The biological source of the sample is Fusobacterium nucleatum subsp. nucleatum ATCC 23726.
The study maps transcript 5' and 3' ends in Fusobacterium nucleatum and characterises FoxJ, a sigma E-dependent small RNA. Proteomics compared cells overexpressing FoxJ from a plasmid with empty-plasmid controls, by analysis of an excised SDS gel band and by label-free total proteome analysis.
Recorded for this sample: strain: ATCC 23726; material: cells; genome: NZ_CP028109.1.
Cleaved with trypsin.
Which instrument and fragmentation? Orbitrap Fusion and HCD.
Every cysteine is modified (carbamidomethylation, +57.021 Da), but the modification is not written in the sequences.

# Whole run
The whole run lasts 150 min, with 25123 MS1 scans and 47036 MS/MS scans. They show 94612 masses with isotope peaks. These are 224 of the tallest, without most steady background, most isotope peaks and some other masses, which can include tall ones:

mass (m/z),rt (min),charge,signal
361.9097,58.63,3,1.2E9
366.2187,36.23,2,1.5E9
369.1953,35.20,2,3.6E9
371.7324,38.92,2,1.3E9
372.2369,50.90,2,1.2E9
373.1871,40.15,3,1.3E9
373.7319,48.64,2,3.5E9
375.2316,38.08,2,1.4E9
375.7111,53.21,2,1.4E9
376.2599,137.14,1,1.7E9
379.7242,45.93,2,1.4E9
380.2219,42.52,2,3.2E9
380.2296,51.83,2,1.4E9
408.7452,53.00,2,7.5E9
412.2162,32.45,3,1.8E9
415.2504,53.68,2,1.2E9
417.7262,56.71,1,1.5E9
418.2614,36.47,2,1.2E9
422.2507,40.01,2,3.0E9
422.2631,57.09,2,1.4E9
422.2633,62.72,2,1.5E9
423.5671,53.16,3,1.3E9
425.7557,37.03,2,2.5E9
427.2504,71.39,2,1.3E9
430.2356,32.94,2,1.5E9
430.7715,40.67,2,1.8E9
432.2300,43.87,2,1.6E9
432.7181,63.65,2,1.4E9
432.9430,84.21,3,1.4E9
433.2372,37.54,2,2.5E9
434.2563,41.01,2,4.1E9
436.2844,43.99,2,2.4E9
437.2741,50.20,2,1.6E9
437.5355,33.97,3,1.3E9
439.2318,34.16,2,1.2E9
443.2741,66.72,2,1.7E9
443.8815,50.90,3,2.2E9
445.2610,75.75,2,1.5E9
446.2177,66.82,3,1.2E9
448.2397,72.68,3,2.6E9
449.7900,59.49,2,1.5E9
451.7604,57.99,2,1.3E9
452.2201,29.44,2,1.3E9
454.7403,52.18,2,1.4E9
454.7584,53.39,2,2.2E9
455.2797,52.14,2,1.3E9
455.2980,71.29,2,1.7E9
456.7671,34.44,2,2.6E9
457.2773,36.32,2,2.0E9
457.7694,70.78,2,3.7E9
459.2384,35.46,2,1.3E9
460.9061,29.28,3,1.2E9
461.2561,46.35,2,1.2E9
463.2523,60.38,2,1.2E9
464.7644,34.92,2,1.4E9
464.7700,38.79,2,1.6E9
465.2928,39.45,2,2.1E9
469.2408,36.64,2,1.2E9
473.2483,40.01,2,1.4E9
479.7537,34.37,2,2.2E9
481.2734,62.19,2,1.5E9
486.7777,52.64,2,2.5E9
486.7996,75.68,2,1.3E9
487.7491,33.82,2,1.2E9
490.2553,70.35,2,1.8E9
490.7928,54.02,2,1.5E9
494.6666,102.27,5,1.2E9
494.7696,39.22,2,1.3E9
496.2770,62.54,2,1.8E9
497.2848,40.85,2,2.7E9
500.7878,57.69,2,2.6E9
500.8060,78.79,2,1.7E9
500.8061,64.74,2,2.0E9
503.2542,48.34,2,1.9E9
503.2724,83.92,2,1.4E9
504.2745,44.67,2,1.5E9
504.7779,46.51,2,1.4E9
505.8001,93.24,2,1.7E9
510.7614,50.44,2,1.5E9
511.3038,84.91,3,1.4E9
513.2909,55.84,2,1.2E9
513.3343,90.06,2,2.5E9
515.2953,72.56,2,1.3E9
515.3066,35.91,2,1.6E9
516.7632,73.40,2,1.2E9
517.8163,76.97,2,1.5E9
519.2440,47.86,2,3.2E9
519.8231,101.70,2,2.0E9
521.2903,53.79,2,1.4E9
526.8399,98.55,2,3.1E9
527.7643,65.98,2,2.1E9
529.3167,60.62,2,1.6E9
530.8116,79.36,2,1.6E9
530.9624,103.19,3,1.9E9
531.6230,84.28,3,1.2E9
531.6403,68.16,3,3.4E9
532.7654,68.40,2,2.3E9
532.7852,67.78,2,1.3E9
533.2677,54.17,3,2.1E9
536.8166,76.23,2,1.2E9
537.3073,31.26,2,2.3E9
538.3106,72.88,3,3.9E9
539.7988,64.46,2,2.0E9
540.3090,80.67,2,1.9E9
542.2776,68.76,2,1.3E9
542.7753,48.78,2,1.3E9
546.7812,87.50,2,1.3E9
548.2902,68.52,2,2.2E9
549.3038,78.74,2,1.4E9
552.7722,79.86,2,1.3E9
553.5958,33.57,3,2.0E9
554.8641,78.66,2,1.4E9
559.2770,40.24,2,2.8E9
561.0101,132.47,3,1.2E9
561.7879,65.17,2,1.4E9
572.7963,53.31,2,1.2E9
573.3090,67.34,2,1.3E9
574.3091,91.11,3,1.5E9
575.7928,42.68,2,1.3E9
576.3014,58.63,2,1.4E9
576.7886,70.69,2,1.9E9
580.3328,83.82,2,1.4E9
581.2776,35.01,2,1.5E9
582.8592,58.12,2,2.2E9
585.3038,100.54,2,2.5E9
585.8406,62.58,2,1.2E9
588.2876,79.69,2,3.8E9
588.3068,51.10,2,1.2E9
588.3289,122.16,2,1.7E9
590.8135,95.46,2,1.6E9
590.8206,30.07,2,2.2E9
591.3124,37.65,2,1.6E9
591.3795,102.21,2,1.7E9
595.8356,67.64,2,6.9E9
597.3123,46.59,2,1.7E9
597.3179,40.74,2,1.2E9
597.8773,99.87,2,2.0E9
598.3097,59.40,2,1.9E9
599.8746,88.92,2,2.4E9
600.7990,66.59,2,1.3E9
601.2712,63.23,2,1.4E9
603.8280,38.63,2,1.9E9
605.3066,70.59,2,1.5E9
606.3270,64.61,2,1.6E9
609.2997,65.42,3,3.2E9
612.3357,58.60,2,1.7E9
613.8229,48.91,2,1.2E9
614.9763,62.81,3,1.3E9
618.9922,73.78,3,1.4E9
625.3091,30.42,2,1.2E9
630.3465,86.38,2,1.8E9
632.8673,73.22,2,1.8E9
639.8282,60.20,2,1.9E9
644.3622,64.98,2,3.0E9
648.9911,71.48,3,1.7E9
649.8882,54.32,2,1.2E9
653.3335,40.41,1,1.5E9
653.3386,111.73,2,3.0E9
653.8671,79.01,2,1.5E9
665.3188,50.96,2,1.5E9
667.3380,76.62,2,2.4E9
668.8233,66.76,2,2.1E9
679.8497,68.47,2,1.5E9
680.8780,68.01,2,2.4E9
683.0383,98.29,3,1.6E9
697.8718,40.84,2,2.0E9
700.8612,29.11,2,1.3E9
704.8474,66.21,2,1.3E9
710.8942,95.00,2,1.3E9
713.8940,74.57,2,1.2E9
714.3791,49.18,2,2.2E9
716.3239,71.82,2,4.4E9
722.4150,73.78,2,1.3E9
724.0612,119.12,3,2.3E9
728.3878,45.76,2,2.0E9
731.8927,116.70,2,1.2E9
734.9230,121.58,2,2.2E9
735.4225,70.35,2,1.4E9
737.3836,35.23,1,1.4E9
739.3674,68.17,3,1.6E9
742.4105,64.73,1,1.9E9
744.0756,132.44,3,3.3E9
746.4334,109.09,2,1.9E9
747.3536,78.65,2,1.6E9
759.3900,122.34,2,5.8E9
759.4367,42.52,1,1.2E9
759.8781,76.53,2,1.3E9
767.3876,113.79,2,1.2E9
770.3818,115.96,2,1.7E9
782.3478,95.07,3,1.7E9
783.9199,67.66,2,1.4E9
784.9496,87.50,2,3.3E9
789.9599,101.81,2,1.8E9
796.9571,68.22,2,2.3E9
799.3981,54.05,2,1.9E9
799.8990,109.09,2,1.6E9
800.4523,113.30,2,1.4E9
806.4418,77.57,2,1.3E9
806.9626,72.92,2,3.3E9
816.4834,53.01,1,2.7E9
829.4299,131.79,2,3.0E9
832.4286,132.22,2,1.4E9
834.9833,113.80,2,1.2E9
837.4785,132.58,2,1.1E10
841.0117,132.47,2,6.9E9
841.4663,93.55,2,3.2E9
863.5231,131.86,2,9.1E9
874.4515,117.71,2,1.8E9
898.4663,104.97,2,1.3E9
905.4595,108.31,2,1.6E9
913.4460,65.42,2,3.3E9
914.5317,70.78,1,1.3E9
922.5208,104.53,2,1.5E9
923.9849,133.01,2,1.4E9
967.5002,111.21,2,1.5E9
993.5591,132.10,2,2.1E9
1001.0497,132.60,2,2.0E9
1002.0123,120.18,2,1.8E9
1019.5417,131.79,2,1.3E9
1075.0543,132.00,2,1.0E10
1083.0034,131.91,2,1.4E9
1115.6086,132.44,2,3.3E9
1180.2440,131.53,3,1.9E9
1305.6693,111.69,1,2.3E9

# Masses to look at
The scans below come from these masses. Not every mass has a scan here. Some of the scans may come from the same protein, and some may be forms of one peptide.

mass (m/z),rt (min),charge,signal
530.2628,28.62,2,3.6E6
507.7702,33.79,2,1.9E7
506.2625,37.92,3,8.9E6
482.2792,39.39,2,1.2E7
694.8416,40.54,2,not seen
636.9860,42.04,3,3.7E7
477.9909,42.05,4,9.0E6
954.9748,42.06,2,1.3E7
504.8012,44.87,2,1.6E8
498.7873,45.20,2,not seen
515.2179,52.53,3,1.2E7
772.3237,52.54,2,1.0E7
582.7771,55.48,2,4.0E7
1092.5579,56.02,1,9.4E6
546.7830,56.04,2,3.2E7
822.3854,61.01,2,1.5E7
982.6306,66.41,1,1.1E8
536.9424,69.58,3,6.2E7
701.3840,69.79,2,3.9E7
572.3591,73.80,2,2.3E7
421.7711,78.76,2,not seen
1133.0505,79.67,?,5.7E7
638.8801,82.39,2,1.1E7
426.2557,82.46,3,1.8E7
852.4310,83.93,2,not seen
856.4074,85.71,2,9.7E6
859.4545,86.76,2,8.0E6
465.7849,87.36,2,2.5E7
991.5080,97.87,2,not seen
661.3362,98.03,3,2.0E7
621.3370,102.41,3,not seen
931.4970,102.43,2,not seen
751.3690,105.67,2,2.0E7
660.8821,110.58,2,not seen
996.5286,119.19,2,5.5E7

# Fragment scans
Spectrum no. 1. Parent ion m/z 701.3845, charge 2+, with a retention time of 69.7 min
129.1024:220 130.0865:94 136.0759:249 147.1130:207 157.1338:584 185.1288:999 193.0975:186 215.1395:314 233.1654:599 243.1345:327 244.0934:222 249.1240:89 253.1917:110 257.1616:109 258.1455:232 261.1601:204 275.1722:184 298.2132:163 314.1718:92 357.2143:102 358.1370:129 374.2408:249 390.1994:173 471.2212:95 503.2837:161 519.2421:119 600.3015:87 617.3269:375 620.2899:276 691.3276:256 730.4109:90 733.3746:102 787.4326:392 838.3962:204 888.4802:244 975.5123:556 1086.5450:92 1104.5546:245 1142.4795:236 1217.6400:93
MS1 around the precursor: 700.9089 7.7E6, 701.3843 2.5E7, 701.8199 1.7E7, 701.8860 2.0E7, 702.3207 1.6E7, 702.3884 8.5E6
Identified fragments: y1 147.11; y3 374.24; y4 503.28; y5 617.33; y6 730.41; y7 787.43; y8 888.48; y9 975.51; y10 1104.55; y11 1217.64; b2 185.13; b3 298.21; y1-H2O 129.10; y1-NH3 130.09; y3-NH3 357.21; y5-NH3 600.30; y10-H2O 1086.55; a2 157.13; internal-LE-CO 215.14; internal-LE 243.13; internal-NE 244.09; internal-ALE 314.17; internal-NEN 358.14; internal-INEN 471.22
Suggested sequence: LALESTGINENLK
Chance of being right: 99%
Protein: site-specific DNA-methyltransferase (adenine-specific) (HMPREF0397_1331, D5RDP6)

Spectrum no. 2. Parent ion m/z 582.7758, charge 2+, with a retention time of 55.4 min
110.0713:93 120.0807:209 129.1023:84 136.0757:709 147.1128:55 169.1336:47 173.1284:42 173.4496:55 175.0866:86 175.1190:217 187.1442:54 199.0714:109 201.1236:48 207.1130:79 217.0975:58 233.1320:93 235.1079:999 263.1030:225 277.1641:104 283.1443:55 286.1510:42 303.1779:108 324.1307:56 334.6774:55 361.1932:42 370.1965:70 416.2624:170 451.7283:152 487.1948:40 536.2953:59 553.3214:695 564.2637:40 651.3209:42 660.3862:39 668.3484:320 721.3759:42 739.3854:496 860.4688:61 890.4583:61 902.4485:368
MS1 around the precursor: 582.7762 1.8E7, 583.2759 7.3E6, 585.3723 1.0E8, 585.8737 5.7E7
Identified fragments: y1 175.12; y2 303.18; y3 416.26; y4 553.32; y4++ 277.16; y5 668.35; y5++ 334.68; y6 739.39; y6++ 370.20; y7 902.45; y7++ 451.73; b2 263.10; y2-NH3 286.15; y4-NH3 536.30; y5-NH3 651.32; y6-H2O 721.38; y6-H2O++ 361.19; a2 235.11; internal-ADH 324.13; internal-YADH 487.19; imm. H 110.07; imm. F 120.08; imm. Y 136.08
Suggested sequence: DFYADHLQR
Chance of being right: 99%
Protein: site-specific DNA-methyltransferase (adenine-specific) (HMPREF0397_1331, D5RDP6)

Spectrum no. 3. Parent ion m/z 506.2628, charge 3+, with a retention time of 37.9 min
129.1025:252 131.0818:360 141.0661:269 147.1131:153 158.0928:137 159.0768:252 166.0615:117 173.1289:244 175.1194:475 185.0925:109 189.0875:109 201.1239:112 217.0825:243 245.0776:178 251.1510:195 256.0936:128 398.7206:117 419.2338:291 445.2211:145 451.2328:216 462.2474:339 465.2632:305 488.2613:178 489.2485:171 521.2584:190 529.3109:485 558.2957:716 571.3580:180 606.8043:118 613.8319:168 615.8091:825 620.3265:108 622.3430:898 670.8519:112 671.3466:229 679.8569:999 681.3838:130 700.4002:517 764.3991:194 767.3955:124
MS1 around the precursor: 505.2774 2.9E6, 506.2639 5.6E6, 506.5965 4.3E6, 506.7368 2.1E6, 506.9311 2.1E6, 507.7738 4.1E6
Identified fragments: y1 147.11; y8++ 529.31; y10++ 622.34; y11++ 679.86; b2 159.08; y1-H2O 129.10; y10-NH3++ 613.83; y11-H2O++ 670.85; y11-NH3++ 671.35; b2-H2O 141.07; b3-H2O 256.09; a2 131.08
Suggested sequence: GTDGEIRQEVERK
Chance of being right: 90%
Protein: site-specific DNA-methyltransferase (adenine-specific) (HMPREF0397_1331, D5RDP6)

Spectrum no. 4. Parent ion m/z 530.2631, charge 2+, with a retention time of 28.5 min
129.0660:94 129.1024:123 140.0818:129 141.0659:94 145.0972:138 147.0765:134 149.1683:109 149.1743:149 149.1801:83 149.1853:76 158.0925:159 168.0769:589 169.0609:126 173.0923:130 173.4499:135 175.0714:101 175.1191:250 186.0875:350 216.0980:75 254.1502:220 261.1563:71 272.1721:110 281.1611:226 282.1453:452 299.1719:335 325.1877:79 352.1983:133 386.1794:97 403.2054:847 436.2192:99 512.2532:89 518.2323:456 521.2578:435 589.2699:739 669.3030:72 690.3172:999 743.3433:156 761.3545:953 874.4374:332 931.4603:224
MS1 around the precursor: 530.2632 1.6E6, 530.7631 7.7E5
Identified fragments: y1 175.12; y3 403.21; y4 518.23; y5 589.27; y6 690.32; y7 761.35; y8 874.44; y9 931.46; b2 186.09; b3 299.17; y3-NH3 386.18; y7-H2O 743.34; b2-H2O 168.08; b2-NH3 169.06; b3-H2O 281.16; b3-NH3 282.15; b4-H2O 352.20; a2 158.09; parent-H2O++ 521.26; internal-AT-CO 145.10; internal-AT 173.09
Suggested sequence: QGLATADNNR
Chance of being right: 99%
Protein: site-specific DNA-methyltransferase (adenine-specific) (HMPREF0397_1331, D5RDP6)

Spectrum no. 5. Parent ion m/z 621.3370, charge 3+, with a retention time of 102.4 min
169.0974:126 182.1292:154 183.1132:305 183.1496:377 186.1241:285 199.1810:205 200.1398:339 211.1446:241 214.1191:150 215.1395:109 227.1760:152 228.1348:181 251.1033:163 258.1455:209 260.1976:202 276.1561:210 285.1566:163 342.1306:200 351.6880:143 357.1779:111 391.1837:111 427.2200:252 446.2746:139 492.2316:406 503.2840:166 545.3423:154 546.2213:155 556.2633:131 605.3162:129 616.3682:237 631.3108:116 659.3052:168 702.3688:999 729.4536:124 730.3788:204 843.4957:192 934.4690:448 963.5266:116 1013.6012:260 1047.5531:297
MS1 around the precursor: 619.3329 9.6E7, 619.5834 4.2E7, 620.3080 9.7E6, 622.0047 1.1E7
Identified fragments: y2 276.16; y3 391.18; y4 492.23; y5 605.32; y6 702.37; y6++ 351.69; b6 730.38; b8 934.47; b9 1047.55; y2-H2O 258.15; b3-H2O++ 186.12; b6-NH3++ 357.18; internal-LP-CO 183.15; internal-II-CO 199.18; internal-LP 211.14; internal-IT 215.14; internal-II 227.18; internal-PDE 342.13; internal-PITD 427.22; internal-PDEFG 546.22; internal-PITDE 556.26; internal-PDEFGI 659.31
Suggested sequence: KFLPDEFGIIPITDEK
Chance of being right: 99%
Protein: site-specific DNA-methyltransferase (adenine-specific) (HMPREF0397_1331, D5RDP6)

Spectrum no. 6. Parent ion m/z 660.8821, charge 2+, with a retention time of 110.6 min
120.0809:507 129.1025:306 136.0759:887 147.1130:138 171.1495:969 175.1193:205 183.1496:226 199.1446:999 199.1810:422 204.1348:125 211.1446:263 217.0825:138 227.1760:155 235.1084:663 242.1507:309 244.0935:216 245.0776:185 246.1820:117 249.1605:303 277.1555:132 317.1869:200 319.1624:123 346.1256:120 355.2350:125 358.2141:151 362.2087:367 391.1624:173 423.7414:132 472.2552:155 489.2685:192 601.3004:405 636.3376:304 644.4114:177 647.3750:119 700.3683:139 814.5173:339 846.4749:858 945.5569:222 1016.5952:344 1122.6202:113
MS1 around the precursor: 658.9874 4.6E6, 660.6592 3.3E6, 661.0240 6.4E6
Identified fragments: y1 147.11; y2 246.18; y4 489.27; y5 636.34; y7 846.47; y7++ 423.74; y9 1122.62; b2 199.14; b3 362.21; y1-H2O 129.10; a2 171.15; internal-LP-CO 183.15; internal-LP 211.14; internal-NE 244.09; internal-YL-CO 249.16; internal-YL 277.16; internal-PLF 358.21; internal-FNE 391.16; internal-PLFN 472.26; internal-PLFNE 601.30; internal-PLFNEV 700.37; imm. F 120.08; imm. Y 136.08
Suggested sequence: VVYLPLFNEVK
Chance of being right: 99%
Protein: Uncharacterized protein (HMPREF0397_0347, D5RAW2)

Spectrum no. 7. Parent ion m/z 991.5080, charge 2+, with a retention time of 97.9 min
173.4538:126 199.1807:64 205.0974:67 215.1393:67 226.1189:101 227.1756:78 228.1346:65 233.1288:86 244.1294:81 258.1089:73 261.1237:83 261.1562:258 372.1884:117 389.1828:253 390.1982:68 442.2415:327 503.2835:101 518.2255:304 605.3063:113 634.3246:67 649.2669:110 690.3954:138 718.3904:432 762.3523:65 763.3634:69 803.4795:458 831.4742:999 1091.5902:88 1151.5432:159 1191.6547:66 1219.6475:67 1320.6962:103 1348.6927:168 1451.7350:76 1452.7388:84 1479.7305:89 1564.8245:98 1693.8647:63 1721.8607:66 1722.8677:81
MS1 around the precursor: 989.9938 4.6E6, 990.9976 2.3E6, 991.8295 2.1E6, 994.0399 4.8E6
Identified fragments: y2 261.16; y3 390.20; y4 503.28; y5 634.32; y6 763.36; y9 1151.54; b4 442.24; b5 605.31; b6 718.39; b7 831.47; b9 1091.59; b10 1219.65; b11 1348.69; b12 1479.73; b14 1721.86; y2-NH3 244.13; y3-H2O 372.19; a6 690.40; a7 803.48; a10 1191.65; a11 1320.70; a12 1451.74; a14 1693.86; internal-LI-CO 199.18; internal-LI 227.18; internal-PY-CO 233.13; internal-QE 258.11; internal-PY 261.12; internal-PYQ 389.18; internal-PYQE 518.23; internal-PYQEM 649.27; internal-PYQEML 762.35; a12 isotope 1452.74; b14 isotope 1722.87
Suggested sequence: VRADYLIPYQEMLENK
Chance of being right: 99%
Protein: site-specific DNA-methyltransferase (adenine-specific) (HMPREF0397_1331, D5RDP6)

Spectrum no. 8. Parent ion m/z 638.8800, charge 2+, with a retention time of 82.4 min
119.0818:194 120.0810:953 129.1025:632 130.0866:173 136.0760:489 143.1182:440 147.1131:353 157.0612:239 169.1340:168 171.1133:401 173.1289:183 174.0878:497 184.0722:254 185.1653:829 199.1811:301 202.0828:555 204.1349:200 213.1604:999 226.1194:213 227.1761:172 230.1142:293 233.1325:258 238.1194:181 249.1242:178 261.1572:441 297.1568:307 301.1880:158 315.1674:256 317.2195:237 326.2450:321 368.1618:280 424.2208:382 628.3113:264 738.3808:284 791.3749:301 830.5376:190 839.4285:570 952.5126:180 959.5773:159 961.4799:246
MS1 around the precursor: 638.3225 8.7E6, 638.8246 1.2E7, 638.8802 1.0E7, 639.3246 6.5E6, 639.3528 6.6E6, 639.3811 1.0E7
Identified fragments: y1 147.11; y7 830.54; y8 959.58; b2 171.11; y1-H2O 129.10; y1-NH3 130.09; a2 143.12; imm. F 120.08
Suggested sequence: VAFEDITILKK
Chance of being right: 90%
Protein: site-specific DNA-methyltransferase (adenine-specific) (HMPREF0397_1331, D5RDP6)
Apparently also in the isolation window: NSIGIYGFYNK/2 at m/z 638.32, with b2 202.08; y2 261.16; b3 315.17; y3 424.22; y5 628.31; y6 791.37; y8 961.48

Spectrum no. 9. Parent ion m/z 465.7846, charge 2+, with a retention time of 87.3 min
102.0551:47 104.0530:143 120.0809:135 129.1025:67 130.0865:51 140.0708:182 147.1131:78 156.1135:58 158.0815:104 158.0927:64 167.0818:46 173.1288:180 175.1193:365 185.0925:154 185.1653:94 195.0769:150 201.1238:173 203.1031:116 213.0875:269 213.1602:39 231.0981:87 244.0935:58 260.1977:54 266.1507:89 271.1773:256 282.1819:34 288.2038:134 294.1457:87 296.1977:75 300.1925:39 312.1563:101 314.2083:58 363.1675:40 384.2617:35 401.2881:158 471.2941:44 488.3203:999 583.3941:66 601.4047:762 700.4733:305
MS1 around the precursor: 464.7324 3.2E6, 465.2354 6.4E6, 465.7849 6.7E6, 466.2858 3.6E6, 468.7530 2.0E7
Identified fragments: y1 175.12; y2 288.20; y3 401.29; y4 488.32; y5 601.40; y6 700.47; b2 231.10; y1-NH3 158.09; y2-NH3 271.18; y3-NH3 384.26; y4-NH3 471.29; y5-H2O 583.39; b2-H2O 213.09; b3-H2O 312.16; a1 102.06; a2 203.10; internal-TV-CO 173.13; internal-VL-CO 185.17; internal-TV 201.12; internal-VL 213.16; internal-VLS-H2O 282.18; internal-TVL-H2O 296.20; internal-VLS 300.19; internal-TVL 314.21
Suggested sequence: ETVLSILR
Chance of being right: 99%
Protein: site-specific DNA-methyltransferase (adenine-specific) (HMPREF0397_1331, D5RDP6)

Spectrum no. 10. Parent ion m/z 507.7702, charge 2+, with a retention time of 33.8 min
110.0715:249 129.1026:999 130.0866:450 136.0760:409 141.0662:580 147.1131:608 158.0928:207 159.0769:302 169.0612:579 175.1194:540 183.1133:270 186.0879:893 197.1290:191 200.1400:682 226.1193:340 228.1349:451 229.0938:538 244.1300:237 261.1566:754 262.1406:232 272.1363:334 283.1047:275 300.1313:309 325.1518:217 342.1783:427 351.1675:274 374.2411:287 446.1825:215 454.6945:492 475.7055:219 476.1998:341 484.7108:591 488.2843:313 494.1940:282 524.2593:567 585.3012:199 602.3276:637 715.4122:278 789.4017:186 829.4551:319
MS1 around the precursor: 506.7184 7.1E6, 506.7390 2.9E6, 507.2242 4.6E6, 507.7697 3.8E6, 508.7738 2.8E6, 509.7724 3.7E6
Identified fragments: y1 147.11; y2 261.16; y3 374.24; y4 488.28; y5 602.33; y6 715.41; y7 829.46; b2 186.09; b3 300.13; y1-H2O 129.10; y1-NH3 130.09; y2-NH3 244.13; y5-NH3 585.30; b2-NH3 169.06; b3-NH3 283.10; a2 158.09; a3 272.14; internal-NL-CO 200.14; internal-NL 228.13; internal-NN 229.09; internal-NNL 342.18
Suggested sequence: ANNLNNLNK
Chance of being right: 99%
Protein: site-specific DNA-methyltransferase (adenine-specific) (HMPREF0397_1331, D5RDP6)

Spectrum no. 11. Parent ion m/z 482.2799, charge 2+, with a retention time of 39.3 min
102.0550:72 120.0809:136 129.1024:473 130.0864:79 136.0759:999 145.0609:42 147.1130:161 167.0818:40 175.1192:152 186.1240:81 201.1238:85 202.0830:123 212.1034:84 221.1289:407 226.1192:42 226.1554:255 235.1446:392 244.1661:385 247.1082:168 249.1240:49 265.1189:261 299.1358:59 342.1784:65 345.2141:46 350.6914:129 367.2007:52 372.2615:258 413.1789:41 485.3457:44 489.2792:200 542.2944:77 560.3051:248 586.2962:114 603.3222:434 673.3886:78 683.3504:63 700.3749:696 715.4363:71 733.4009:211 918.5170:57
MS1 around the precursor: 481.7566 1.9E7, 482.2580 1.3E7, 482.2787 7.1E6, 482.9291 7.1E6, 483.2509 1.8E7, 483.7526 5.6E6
Identified fragments: y1 147.11; y3 372.26; y4 485.35; y6 715.44; b2 249.12; y1-H2O 129.10; y1-NH3 130.09; a2 221.13; imm. E 102.06; imm. F 120.08
Suggested sequence: TFTEIPKK
Chance of being right: 85%
Lower-ranked matches: TFTEIKPK (10%)
Protein: Uncharacterized protein (HMPREF0397_0347, D5RAW2)

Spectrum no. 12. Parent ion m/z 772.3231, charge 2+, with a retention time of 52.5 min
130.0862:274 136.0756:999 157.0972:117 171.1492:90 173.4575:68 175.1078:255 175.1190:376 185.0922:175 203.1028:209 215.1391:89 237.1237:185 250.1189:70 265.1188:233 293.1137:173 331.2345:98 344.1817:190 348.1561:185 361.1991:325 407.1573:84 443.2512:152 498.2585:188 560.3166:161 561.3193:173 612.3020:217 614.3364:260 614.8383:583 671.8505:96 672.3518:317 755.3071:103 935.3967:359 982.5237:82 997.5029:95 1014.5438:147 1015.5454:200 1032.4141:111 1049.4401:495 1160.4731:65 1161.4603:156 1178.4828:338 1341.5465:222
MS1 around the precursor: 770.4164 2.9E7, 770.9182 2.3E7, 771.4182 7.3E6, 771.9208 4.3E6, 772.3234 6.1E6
Identified fragments: y1 175.12; y2 361.20; y3 498.26; y4 612.30; y6 935.40; y7 1049.44; y8 1178.48; y9 1341.55; b2 203.10; y5-NH3 755.31; y7-NH3 1032.41; y8-H2O 1160.47; y8-NH3 1161.46; b2-H2O 185.09; b3-H2O 348.16; a2 175.11; internal-TY-CO 237.12; internal-TY 265.12; internal-YE 293.11; internal-YEN 407.16; imm. Y 136.08
Suggested sequence: TTYENYCNHWR
Chance of being right: 99%
Protein: site-specific DNA-methyltransferase (adenine-specific) (HMPREF0397_1331, D5RDP6)

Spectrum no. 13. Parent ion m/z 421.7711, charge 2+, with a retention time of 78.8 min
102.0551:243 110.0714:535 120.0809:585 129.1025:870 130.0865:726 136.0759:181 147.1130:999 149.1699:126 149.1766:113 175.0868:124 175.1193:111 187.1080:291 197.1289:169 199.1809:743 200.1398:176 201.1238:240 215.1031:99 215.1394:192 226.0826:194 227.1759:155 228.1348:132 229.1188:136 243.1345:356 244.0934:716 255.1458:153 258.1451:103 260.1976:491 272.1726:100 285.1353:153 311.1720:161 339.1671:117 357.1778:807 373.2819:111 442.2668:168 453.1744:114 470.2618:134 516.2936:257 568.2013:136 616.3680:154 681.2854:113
Identified fragments: y1 147.11; y2 260.20; y3 373.28; y5 616.37; b2 227.18; b4 470.26; y1-H2O 129.10; y1-NH3 130.09; a2 199.18; a4 442.27; internal-IEN-H2O 339.17; internal-IEN 357.18; imm. E 102.06
Suggested sequence: LIENLIK
Chance of being right: 30%
Lower-ranked matches: ILENLLK (30%); NLEIILK (20%); IIENIIK (10%)
Protein: a variant or close relative of site-specific DNA-methyltransferase (adenine-specific) (HMPREF0397_1331, D5RDP6), if the peptide is right

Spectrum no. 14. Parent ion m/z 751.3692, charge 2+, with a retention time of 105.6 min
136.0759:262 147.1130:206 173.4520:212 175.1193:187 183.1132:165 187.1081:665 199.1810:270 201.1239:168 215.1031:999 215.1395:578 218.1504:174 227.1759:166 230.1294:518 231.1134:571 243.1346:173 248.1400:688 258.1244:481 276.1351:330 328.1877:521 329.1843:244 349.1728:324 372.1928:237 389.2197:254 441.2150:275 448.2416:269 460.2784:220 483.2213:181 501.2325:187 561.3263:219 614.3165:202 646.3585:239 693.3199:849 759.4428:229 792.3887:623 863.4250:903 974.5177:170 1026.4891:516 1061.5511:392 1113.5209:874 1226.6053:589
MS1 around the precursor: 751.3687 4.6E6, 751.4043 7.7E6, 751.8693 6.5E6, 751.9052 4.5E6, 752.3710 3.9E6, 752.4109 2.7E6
Identified fragments: y1 175.12; y6 693.32; y7 792.39; y8 863.43; y10 1113.52; y11 1226.61; b2 276.14; b3 389.22; b2-H2O 258.12; b3-NH3 372.19; a2 248.14; internal-LS-H2O 183.11; internal-LS 201.12; imm. Y 136.08
Suggested sequence: QFLSYAVGCIMGR
Chance of being right: 99%
Protein: site-specific DNA-methyltransferase (adenine-specific) (HMPREF0397_1331, D5RDP6)

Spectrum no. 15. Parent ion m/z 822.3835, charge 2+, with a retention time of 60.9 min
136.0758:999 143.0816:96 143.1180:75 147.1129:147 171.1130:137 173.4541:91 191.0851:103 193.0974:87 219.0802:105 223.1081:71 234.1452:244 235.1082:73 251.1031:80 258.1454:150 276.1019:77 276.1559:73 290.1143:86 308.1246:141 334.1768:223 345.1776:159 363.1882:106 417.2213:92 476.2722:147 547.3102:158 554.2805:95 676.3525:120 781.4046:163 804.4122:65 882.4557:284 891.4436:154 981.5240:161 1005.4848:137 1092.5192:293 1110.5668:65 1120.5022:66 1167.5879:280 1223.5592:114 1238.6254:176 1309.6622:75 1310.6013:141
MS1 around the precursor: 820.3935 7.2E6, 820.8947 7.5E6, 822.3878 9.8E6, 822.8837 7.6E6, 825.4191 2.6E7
Identified fragments: y1 147.11; y2 234.15; y3 363.19; y4 476.27; y5 547.31; y6 676.35; y7 804.41; y8 891.44; y9 1005.48; y10 1092.52; y11 1223.56; y12 1310.60; b2 171.11; b3 334.18; y3-H2O 345.18; a2 143.12; internal-SM-CO 191.09; internal-SM 219.08; internal-YS-CO 223.11; internal-YS 251.10; internal-GYS-H2O 290.11; internal-GYS 308.12; imm. Y 136.08
Suggested sequence: IGYSMSNSQEALESK
Chance of being right: 99%
Protein: site-specific DNA-methyltransferase (adenine-specific) (HMPREF0397_1331, D5RDP6)

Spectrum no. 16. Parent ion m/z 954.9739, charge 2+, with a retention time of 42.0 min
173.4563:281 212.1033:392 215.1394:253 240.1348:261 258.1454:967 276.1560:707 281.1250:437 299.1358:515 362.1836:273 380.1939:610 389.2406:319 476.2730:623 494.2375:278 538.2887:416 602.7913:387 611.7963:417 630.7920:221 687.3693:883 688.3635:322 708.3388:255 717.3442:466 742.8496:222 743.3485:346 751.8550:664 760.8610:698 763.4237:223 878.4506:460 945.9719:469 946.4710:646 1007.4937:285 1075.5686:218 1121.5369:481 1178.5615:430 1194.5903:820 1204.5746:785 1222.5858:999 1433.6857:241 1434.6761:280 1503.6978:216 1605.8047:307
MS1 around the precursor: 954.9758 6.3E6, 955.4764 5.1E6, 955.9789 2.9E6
Identified fragments: y2 276.16; y3 389.24; y4 476.27; y6 687.37; b3 380.19; b4 494.24; b6 763.42; b7 878.45; b8 1007.49; b9 1121.54; b10 1222.59; b10++ 611.80; b12 1433.69; b12++ 717.34; b13++ 760.86; y2-H2O 258.15; b3-H2O 362.18; b10-H2O 1204.57; b10-H2O++ 602.79; b12-H2O++ 708.34; b13-NH3 1503.70; b13-H2O++ 751.86; a2 215.14; a10 1194.59; parent-H2O++ 945.97; parent-NH3++ 946.47; internal-PN 212.10; internal-PNS-H2O 281.13; internal-PNS 299.14
Suggested sequence: ELHNLRDENTPNSIEK
Chance of being right: 99%
Protein: site-specific DNA-methyltransferase (adenine-specific) (HMPREF0397_1331, D5RDP6)

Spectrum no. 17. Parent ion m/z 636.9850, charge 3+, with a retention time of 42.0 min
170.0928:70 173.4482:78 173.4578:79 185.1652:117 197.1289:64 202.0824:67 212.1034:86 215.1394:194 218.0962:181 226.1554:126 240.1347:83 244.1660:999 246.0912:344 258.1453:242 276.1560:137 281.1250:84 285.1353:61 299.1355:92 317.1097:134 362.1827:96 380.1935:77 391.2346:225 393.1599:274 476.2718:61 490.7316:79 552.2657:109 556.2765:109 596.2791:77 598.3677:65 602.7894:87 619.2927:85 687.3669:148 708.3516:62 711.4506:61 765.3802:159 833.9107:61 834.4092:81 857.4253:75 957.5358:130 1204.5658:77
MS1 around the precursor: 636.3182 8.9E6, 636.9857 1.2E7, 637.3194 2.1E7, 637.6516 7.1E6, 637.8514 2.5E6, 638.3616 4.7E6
The same neutral mass as scan 16, at another charge and at about the same time. Shared peaks include that scan's b3, y2, y4 and y6.
Identified fragments: y2 276.16; y4 476.27; y6 687.37; y13++ 765.38; y14++ 833.91; y14+++ 556.28; b3 380.19; y2-H2O 258.15; b3-H2O 362.18; b9-H2O++ 552.27; b10-H2O 1204.57; b10-H2O++ 602.79; a2 215.14; internal-PNS-H2O 281.13; internal-PNS 299.14; y14++ isotope 834.41
Suggested sequence: ELHNLRDENTPNSIEK
Chance of being right: 90%
Protein: site-specific DNA-methyltransferase (adenine-specific) (HMPREF0397_1331, D5RDP6)

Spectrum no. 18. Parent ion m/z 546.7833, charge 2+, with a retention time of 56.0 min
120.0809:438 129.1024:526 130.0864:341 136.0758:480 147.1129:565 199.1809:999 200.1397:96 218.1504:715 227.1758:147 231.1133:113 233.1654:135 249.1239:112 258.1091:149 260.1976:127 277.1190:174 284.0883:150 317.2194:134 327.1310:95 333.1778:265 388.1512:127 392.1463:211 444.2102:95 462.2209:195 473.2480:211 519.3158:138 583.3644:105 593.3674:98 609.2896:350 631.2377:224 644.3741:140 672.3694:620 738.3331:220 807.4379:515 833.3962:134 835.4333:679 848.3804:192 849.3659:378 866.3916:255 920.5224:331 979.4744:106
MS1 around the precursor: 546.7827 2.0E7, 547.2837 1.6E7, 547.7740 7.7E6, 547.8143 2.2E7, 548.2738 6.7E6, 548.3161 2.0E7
Identified fragments: y1 147.11; y2 218.15; y3 333.18; y4 462.22; y5 609.29; y6 738.33; y7 866.39; y8 979.47; b2 227.18; y1-H2O 129.10; y1-NH3 130.09; y2-H2O 200.14; y4-H2O 444.21; y7-H2O 848.38; y7-NH3 849.37; a2 199.18; internal-EF-CO 249.12; internal-QE 258.11; internal-EF 277.12; internal-FED 392.15; imm. F 120.08
Suggested sequence: IIQEFEDAK
Chance of being right: 99%
Protein: site-specific DNA-methyltransferase (adenine-specific) (HMPREF0397_1331, D5RDP6)

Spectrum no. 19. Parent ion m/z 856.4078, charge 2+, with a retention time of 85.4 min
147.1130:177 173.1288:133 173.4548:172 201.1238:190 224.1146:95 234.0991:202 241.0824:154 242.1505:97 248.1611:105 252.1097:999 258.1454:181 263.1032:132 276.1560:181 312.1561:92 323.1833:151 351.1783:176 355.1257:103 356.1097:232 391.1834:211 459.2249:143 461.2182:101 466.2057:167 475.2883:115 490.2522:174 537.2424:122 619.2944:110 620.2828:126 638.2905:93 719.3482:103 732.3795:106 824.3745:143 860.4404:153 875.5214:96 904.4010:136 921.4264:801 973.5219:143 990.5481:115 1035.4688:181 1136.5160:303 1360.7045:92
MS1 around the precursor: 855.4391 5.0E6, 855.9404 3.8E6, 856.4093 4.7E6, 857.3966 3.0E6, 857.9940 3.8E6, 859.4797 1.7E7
Identified fragments: y7 824.37; y8 921.43; y8++ 461.22; y9 1035.47; y10 1136.52; b2 263.10; y8-NH3 904.40; b4-H2O 459.22
Suggested sequence: FDITVTNPPYMGNSR
Chance of being right: 90%
Protein: site-specific DNA-methyltransferase (adenine-specific) (HMPREF0397_1331, D5RDP6)

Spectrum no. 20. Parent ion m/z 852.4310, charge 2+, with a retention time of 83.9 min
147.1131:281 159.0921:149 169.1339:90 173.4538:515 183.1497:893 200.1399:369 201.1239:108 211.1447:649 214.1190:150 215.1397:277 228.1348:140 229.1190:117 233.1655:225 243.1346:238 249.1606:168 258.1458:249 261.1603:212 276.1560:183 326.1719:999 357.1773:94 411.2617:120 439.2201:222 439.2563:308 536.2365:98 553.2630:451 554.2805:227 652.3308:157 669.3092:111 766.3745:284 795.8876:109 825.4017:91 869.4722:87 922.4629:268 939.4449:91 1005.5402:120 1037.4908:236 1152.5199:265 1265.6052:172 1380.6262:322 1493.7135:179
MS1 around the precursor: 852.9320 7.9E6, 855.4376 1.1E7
Identified fragments: y1 147.11; y2 276.16; y3 439.22; y4 553.26; y5 652.33; y6 766.37; y8 922.46; y9 1037.49; y10 1152.52; y11 1265.61; y12 1380.63; y13 1493.71; y14++ 795.89; b2 211.14; b4 439.26; y2-H2O 258.15; y4-NH3 536.24; a2 183.15; a4 411.26; internal-LD-CO 201.12; internal-VN 214.12; internal-LD 229.12; internal-PLD 326.17; internal-PLDLD 554.28; internal-PLDLDD 669.31
Suggested sequence: IPLDLDDGVNVNYEK
Chance of being right: 99%
Protein: site-specific DNA-methyltransferase (adenine-specific) (HMPREF0397_1331, D5RDP6)

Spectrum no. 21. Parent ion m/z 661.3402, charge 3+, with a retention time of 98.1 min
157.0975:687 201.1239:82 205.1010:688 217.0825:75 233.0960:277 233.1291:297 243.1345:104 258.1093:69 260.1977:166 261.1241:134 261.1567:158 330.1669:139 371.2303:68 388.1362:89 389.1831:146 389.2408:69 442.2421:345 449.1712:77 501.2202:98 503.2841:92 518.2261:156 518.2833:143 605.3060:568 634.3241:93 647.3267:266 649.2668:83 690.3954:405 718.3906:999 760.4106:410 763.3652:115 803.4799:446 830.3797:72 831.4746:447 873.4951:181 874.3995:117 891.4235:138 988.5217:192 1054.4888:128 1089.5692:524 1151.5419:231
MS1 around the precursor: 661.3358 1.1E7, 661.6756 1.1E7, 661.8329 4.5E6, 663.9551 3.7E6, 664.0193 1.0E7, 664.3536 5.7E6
Same neutral mass as scan 7, at another charge and at about the same time. Shared peaks include scan 7's b5, b6, b7, y2, y4, y5, y6 and y9.
Identified fragments: y2 261.16; y4 503.28; y5 634.32; y6 763.37; y7 891.42; y8 1054.49; y9 1151.54; b4 442.24; b5 605.31; b6 718.39; b7 831.47; y7-NH3 874.40; a6 690.40; a7 803.48; internal-PYQ 389.18; internal-PYQE 518.23; internal-PYQEM 649.27
Suggested sequence: VRADYLIPYQEMLENK
Chance of being right: 99%
Protein: site-specific DNA-methyltransferase (adenine-specific) (HMPREF0397_1331, D5RDP6)

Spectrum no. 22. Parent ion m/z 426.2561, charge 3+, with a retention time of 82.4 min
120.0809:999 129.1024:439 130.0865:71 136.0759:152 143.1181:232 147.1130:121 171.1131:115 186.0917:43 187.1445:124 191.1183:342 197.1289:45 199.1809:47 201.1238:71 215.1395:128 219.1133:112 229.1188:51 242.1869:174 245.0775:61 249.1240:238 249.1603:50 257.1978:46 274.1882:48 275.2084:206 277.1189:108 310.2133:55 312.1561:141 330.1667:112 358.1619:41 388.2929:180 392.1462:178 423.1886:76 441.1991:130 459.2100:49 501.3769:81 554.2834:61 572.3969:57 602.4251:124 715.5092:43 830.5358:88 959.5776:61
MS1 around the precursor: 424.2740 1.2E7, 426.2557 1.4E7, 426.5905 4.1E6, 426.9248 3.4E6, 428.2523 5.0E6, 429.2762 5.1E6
The same neutral mass as scan 8, in a different charge state and at about the same time. Recurring here: that scan's b2, y1, y7 and y8.
Identified fragments: y1 147.11; y2 275.21; y3 388.29; y4 501.38; y5 602.43; y6 715.51; y7 830.54; y8 959.58; b2 171.11; y1-H2O 129.10; y1-NH3 130.09; y2-H2O 257.20; a2 143.12; internal-IT-CO 187.14; internal-AF-CO 191.12; internal-IT-H2O 197.13; internal-DI-CO 201.12; internal-IT 215.14; internal-AF 219.11; internal-DI 229.12; internal-LK 242.19; internal-ED 245.08; internal-FE-CO 249.12; internal-FE 277.12; internal-DIT-H2O 312.16; internal-DIT 330.17; internal-EDI 358.16; internal-FED 392.15; internal-EDIT 459.21; imm. F 120.08
Suggested sequence: VAFEDITILKK
Chance of being right: 99%
Protein: site-specific DNA-methyltransferase (adenine-specific) (HMPREF0397_1331, D5RDP6)

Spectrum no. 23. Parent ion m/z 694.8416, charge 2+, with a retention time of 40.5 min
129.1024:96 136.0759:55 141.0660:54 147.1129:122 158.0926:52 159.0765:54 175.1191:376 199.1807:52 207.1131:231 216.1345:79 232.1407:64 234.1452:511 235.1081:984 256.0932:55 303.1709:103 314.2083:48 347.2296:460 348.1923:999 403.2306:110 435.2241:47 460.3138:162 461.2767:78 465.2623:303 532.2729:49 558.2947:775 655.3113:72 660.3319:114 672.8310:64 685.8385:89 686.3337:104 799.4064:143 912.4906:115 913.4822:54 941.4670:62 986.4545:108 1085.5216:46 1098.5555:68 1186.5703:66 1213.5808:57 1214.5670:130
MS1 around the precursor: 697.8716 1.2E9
Relative to scan 3, the neutral mass is about 128.10 Da lighter. The peaks in common include scan 3's b2. Shifted by that mass, divided by the ion's charge: that scan's y8++ to 465.26 (y7++ here), y10++ to 558.29 (y9++ here).
Identified fragments: y1 175.12; y3 403.23; y4 532.27; y5 660.33; y7++ 465.26; y9++ 558.29; b2 159.08; b9 986.45; b10 1085.52; b11 1214.57; y1-NH3 158.09; y6-NH3 799.41; y7-NH3 912.49; y9-NH3 1098.56; y10-NH3 1213.58; b2-H2O 141.07; b3-H2O 256.09; a11 1186.57; parent-H2O++ 685.84; parent-NH3++ 686.33
Suggested sequence: GTDGEIRQEVER
Chance of being right: 99%
Protein: site-specific DNA-methyltransferase (adenine-specific) (HMPREF0397_1331, D5RDP6)

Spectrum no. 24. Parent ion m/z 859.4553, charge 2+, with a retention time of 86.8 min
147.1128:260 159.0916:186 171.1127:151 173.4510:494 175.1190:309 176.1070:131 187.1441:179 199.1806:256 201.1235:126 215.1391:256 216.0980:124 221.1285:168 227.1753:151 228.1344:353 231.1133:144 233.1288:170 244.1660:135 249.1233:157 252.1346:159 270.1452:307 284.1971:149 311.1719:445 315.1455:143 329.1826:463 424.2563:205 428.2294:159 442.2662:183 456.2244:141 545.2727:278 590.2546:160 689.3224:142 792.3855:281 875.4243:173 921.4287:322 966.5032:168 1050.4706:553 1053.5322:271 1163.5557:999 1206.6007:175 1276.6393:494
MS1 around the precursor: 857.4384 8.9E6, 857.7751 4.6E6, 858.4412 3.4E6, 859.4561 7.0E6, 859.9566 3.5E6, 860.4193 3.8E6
Identified fragments: y1 175.12; y7 792.39; y8 921.43; y9 1050.47; y10 1163.56; y11 1276.64; b2 228.13; b3 329.18; b4 442.27; b3-H2O 311.17; b4-H2O 424.26; internal-TL-CO 187.14; internal-LI-CO 199.18; internal-SL 201.12; internal-TL 215.14; internal-NT 216.10; internal-LI 227.18
Suggested sequence: LNTLILEESNSLSER
Chance of being right: 50%
Lower-ranked matches: LNTLIIEESNSLSER (50%)
Protein: site-specific DNA-methyltransferase (adenine-specific) (HMPREF0397_1331, D5RDP6)

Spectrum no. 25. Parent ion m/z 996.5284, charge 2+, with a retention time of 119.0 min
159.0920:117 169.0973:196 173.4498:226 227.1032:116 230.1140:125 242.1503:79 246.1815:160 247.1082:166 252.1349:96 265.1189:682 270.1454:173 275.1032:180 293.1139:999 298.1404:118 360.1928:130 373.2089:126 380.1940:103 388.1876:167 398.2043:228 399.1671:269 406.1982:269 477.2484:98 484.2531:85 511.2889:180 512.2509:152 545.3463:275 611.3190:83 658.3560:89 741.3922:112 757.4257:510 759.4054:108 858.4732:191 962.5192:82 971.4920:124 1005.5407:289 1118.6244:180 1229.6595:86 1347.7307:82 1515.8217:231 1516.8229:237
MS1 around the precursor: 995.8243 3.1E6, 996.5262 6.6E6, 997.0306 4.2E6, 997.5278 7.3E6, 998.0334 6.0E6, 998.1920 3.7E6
Identified fragments: y2 246.18; y4 545.35; y6 757.43; y7 858.47; y8 1005.54; y9 1118.62; y11 1347.73; y13 1515.82; b2 293.11; b3 406.20; y10-NH3 1229.66; b2-H2O 275.10; b3-H2O 388.19; a2 265.12; internal-AP 169.10; internal-TQ 230.11; internal-QL 242.15; internal-PAT-H2O 252.13; internal-PAT 270.15; internal-PATQ 398.20; internal-PDW 399.17; internal-PATQL 511.29; internal-PDWI 512.25; internal-PDWIV 611.32; internal-PATQLF 658.36; imm. W 159.09; y13 isotope 1516.82
Suggested sequence: EYIAPATQLFTPDWIVK
Chance of being right: 99%
Protein: site-specific DNA-methyltransferase (adenine-specific) (HMPREF0397_1331, D5RDP6)

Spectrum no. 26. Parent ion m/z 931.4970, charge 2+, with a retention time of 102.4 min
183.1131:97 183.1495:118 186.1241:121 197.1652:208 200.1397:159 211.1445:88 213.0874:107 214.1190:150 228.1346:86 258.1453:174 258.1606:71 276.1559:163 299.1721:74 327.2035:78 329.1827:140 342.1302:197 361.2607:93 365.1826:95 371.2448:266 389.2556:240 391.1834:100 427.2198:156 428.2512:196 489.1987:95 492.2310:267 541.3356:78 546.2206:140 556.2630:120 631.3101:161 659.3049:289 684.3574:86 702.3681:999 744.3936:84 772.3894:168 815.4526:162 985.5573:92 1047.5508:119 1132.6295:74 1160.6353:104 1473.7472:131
Same neutral mass as scan 5, at another charge and at about the same time. Shared peaks include that scan's b9, y2, y3, y4 and y6.
Identified fragments: y2 276.16; y3 391.18; y4 492.23; y6 702.37; y7 815.45; y9 985.56; y10 1132.63; y13 1473.75; b3 389.26; b9 1047.55; b10 1160.64; y2-H2O 258.15; y6-H2O 684.36; b2-H2O 258.16; b3-H2O 371.24; a3 361.26; internal-LP-CO 183.15; internal-LP 211.14; internal-PD 213.09; internal-PDE 342.13; internal-PITD 427.22; internal-PDEF 489.20; internal-PDEFG 546.22; internal-PITDE 556.26; internal-PDEFGI 659.30
Suggested sequence: KFLPDEFGIIPITDEK
Chance of being right: 90%
Protein: site-specific DNA-methyltransferase (adenine-specific) (HMPREF0397_1331, D5RDP6)

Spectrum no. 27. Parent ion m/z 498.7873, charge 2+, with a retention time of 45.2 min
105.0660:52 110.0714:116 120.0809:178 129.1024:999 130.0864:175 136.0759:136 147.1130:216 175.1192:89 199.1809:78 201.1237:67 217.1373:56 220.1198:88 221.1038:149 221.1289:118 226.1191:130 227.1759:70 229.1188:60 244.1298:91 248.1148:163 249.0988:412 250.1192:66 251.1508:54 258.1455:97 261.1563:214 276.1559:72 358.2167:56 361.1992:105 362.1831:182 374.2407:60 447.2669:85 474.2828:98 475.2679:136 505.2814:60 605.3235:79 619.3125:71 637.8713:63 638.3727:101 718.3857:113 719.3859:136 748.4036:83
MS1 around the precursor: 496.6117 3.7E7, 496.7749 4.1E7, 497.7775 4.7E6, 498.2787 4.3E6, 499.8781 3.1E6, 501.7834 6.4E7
Identified fragments: y1 147.11; y2 261.16; y3 374.24; y4 505.28; y1-H2O 129.10; y1-NH3 130.09; y2-NH3 244.13; b2-H2O 248.11; b2-NH3 249.10; b3-H2O 361.20; b3-NH3 362.18; b4-H2O 474.28; b4-NH3 475.27; b5-H2O 605.32; b6-NH3 719.39; internal-II-CO 199.18; internal-II 227.18; internal-HI 251.15; internal-IIM 358.22; imm. H 110.07
Suggested sequence: QHIIMINK
Chance of being right: 99%
Protein: site-specific DNA-methyltransferase (adenine-specific) (HMPREF0397_1331, D5RDP6)

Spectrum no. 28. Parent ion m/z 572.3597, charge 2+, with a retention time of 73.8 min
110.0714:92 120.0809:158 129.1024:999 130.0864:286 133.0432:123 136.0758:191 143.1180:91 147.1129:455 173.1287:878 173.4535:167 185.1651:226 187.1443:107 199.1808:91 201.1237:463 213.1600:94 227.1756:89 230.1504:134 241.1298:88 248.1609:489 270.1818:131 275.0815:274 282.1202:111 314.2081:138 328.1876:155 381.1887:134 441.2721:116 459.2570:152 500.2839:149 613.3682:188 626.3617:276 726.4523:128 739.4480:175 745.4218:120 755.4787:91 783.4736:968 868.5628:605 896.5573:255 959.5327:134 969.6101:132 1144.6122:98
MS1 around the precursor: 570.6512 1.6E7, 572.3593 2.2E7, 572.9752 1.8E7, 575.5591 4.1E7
Identified fragments: y1 147.11; y2 248.16; b4 500.28; b5 613.37; b6 726.45; b7 783.47; b8 896.56; y1-H2O 129.10; y1-NH3 130.09; y2-H2O 230.15; y6-NH3++ 314.21; b2-NH3 241.13; a7 755.48; a8 868.56; internal-IL-CO 199.18; internal-IL 227.18
Suggested sequence: TRLEILGITK
Chance of being right: 99%
Protein: site-specific DNA-methyltransferase (adenine-specific) (HMPREF0397_1331, D5RDP6)
Apparently also in the isolation window: SILVCGGAGYIGSHVVK/3 at m/z 572.98, with b2 201.12; y6 626.36; y7 739.45; y9 959.53; y12 1144.61

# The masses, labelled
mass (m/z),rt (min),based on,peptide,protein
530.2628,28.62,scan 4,QGLATADNNR,site-specific DNA-methyltransferase (adenine-specific) (D5RDP6)
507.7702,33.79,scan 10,ANNLNNLNK,site-specific DNA-methyltransferase (adenine-specific) (D5RDP6)
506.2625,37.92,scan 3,GTDGEIRQEVERK,site-specific DNA-methyltransferase (adenine-specific) (D5RDP6)
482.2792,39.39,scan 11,TFTEIPKK,Uncharacterized protein (D5RAW2)
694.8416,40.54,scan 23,GTDGEIRQEVER,site-specific DNA-methyltransferase (adenine-specific) (D5RDP6)
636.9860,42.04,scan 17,ELHNLRDENTPNSIEK,site-specific DNA-methyltransferase (adenine-specific) (D5RDP6)
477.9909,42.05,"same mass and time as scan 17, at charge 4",ELHNLRDENTPNSIEK,site-specific DNA-methyltransferase (adenine-specific) (D5RDP6)
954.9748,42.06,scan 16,ELHNLRDENTPNSIEK,site-specific DNA-methyltransferase (adenine-specific) (D5RDP6)
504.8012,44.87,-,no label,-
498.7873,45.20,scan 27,QHIIMINK,site-specific DNA-methyltransferase (adenine-specific) (D5RDP6)
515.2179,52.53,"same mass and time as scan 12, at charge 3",TTYENYCNHWR,site-specific DNA-methyltransferase (adenine-specific) (D5RDP6)
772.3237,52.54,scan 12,TTYENYCNHWR,site-specific DNA-methyltransferase (adenine-specific) (D5RDP6)
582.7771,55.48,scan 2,DFYADHLQR,site-specific DNA-methyltransferase (adenine-specific) (D5RDP6)
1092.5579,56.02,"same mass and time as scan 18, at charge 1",IIQEFEDAK,site-specific DNA-methyltransferase (adenine-specific) (D5RDP6)
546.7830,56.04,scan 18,IIQEFEDAK,site-specific DNA-methyltransferase (adenine-specific) (D5RDP6)
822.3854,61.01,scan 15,IGYSMSNSQEALESK,site-specific DNA-methyltransferase (adenine-specific) (D5RDP6)
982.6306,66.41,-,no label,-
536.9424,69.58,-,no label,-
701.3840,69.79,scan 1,LALESTGINENLK,site-specific DNA-methyltransferase (adenine-specific) (D5RDP6)
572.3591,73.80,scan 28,TRLEILGITK,site-specific DNA-methyltransferase (adenine-specific) (D5RDP6)
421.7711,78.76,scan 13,LIENLIK (only a guess),"a variant or close relative of site-specific DNA-methyltransferase (adenine-specific) (D5RDP6), if the peptide is right"
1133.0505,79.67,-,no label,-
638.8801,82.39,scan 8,VAFEDITILKK,site-specific DNA-methyltransferase (adenine-specific) (D5RDP6)
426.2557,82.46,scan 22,VAFEDITILKK,site-specific DNA-methyltransferase (adenine-specific) (D5RDP6)
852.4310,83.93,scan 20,IPLDLDDGVNVNYEK,site-specific DNA-methyltransferase (adenine-specific) (D5RDP6)
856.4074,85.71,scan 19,FDITVTNPPYMGNSR,site-specific DNA-methyltransferase (adenine-specific) (D5RDP6)
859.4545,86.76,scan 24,LNTLILEESNSLSER (I or L uncertain),site-specific DNA-methyltransferase (adenine-specific) (D5RDP6)
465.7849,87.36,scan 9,ETVLSILR,site-specific DNA-methyltransferase (adenine-specific) (D5RDP6)
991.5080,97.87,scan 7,VRADYLIPYQEMLENK,site-specific DNA-methyltransferase (adenine-specific) (D5RDP6)
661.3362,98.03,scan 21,VRADYLIPYQEMLENK,site-specific DNA-methyltransferase (adenine-specific) (D5RDP6)
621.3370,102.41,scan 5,KFLPDEFGIIPITDEK,site-specific DNA-methyltransferase (adenine-specific) (D5RDP6)
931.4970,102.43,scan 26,KFLPDEFGIIPITDEK,site-specific DNA-methyltransferase (adenine-specific) (D5RDP6)
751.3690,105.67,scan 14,QFLSYAVGCIMGR,site-specific DNA-methyltransferase (adenine-specific) (D5RDP6)
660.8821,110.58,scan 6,VVYLPLFNEVK,Uncharacterized protein (D5RAW2)
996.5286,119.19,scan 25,EYIAPATQLFTPDWIVK,site-specific DNA-methyltransferase (adenine-specific) (D5RDP6)

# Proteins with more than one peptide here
- Scans 1, 2, 3, 4, 5, 7, 8, 9, 10, 12, 14, 15, 16, 17, 18, 19, 20, 21, 22, 23, 24, 25, 26, 27 and 28: 21 peptides of site-specific DNA-methyltransferase (adenine-specific) (HMPREF0397_1331, D5RDP6). These scans cover residues 23-32, 132-147, 234-250, 260-272, 328-335, 378-392, 399-416, 475-497, 666-675, 688-702, 874-884, 915-925, 965-977, 1005-1032, 1085-1093, 1128-1143 and 1193-1207 of its 1215 residues. Scan 13 may belong here too.
- Scans 6 and 11: 2 peptides of Uncharacterized protein (HMPREF0397_0347, D5RAW2). These scans cover residues 83-93 and 185-192 of its 192 residues.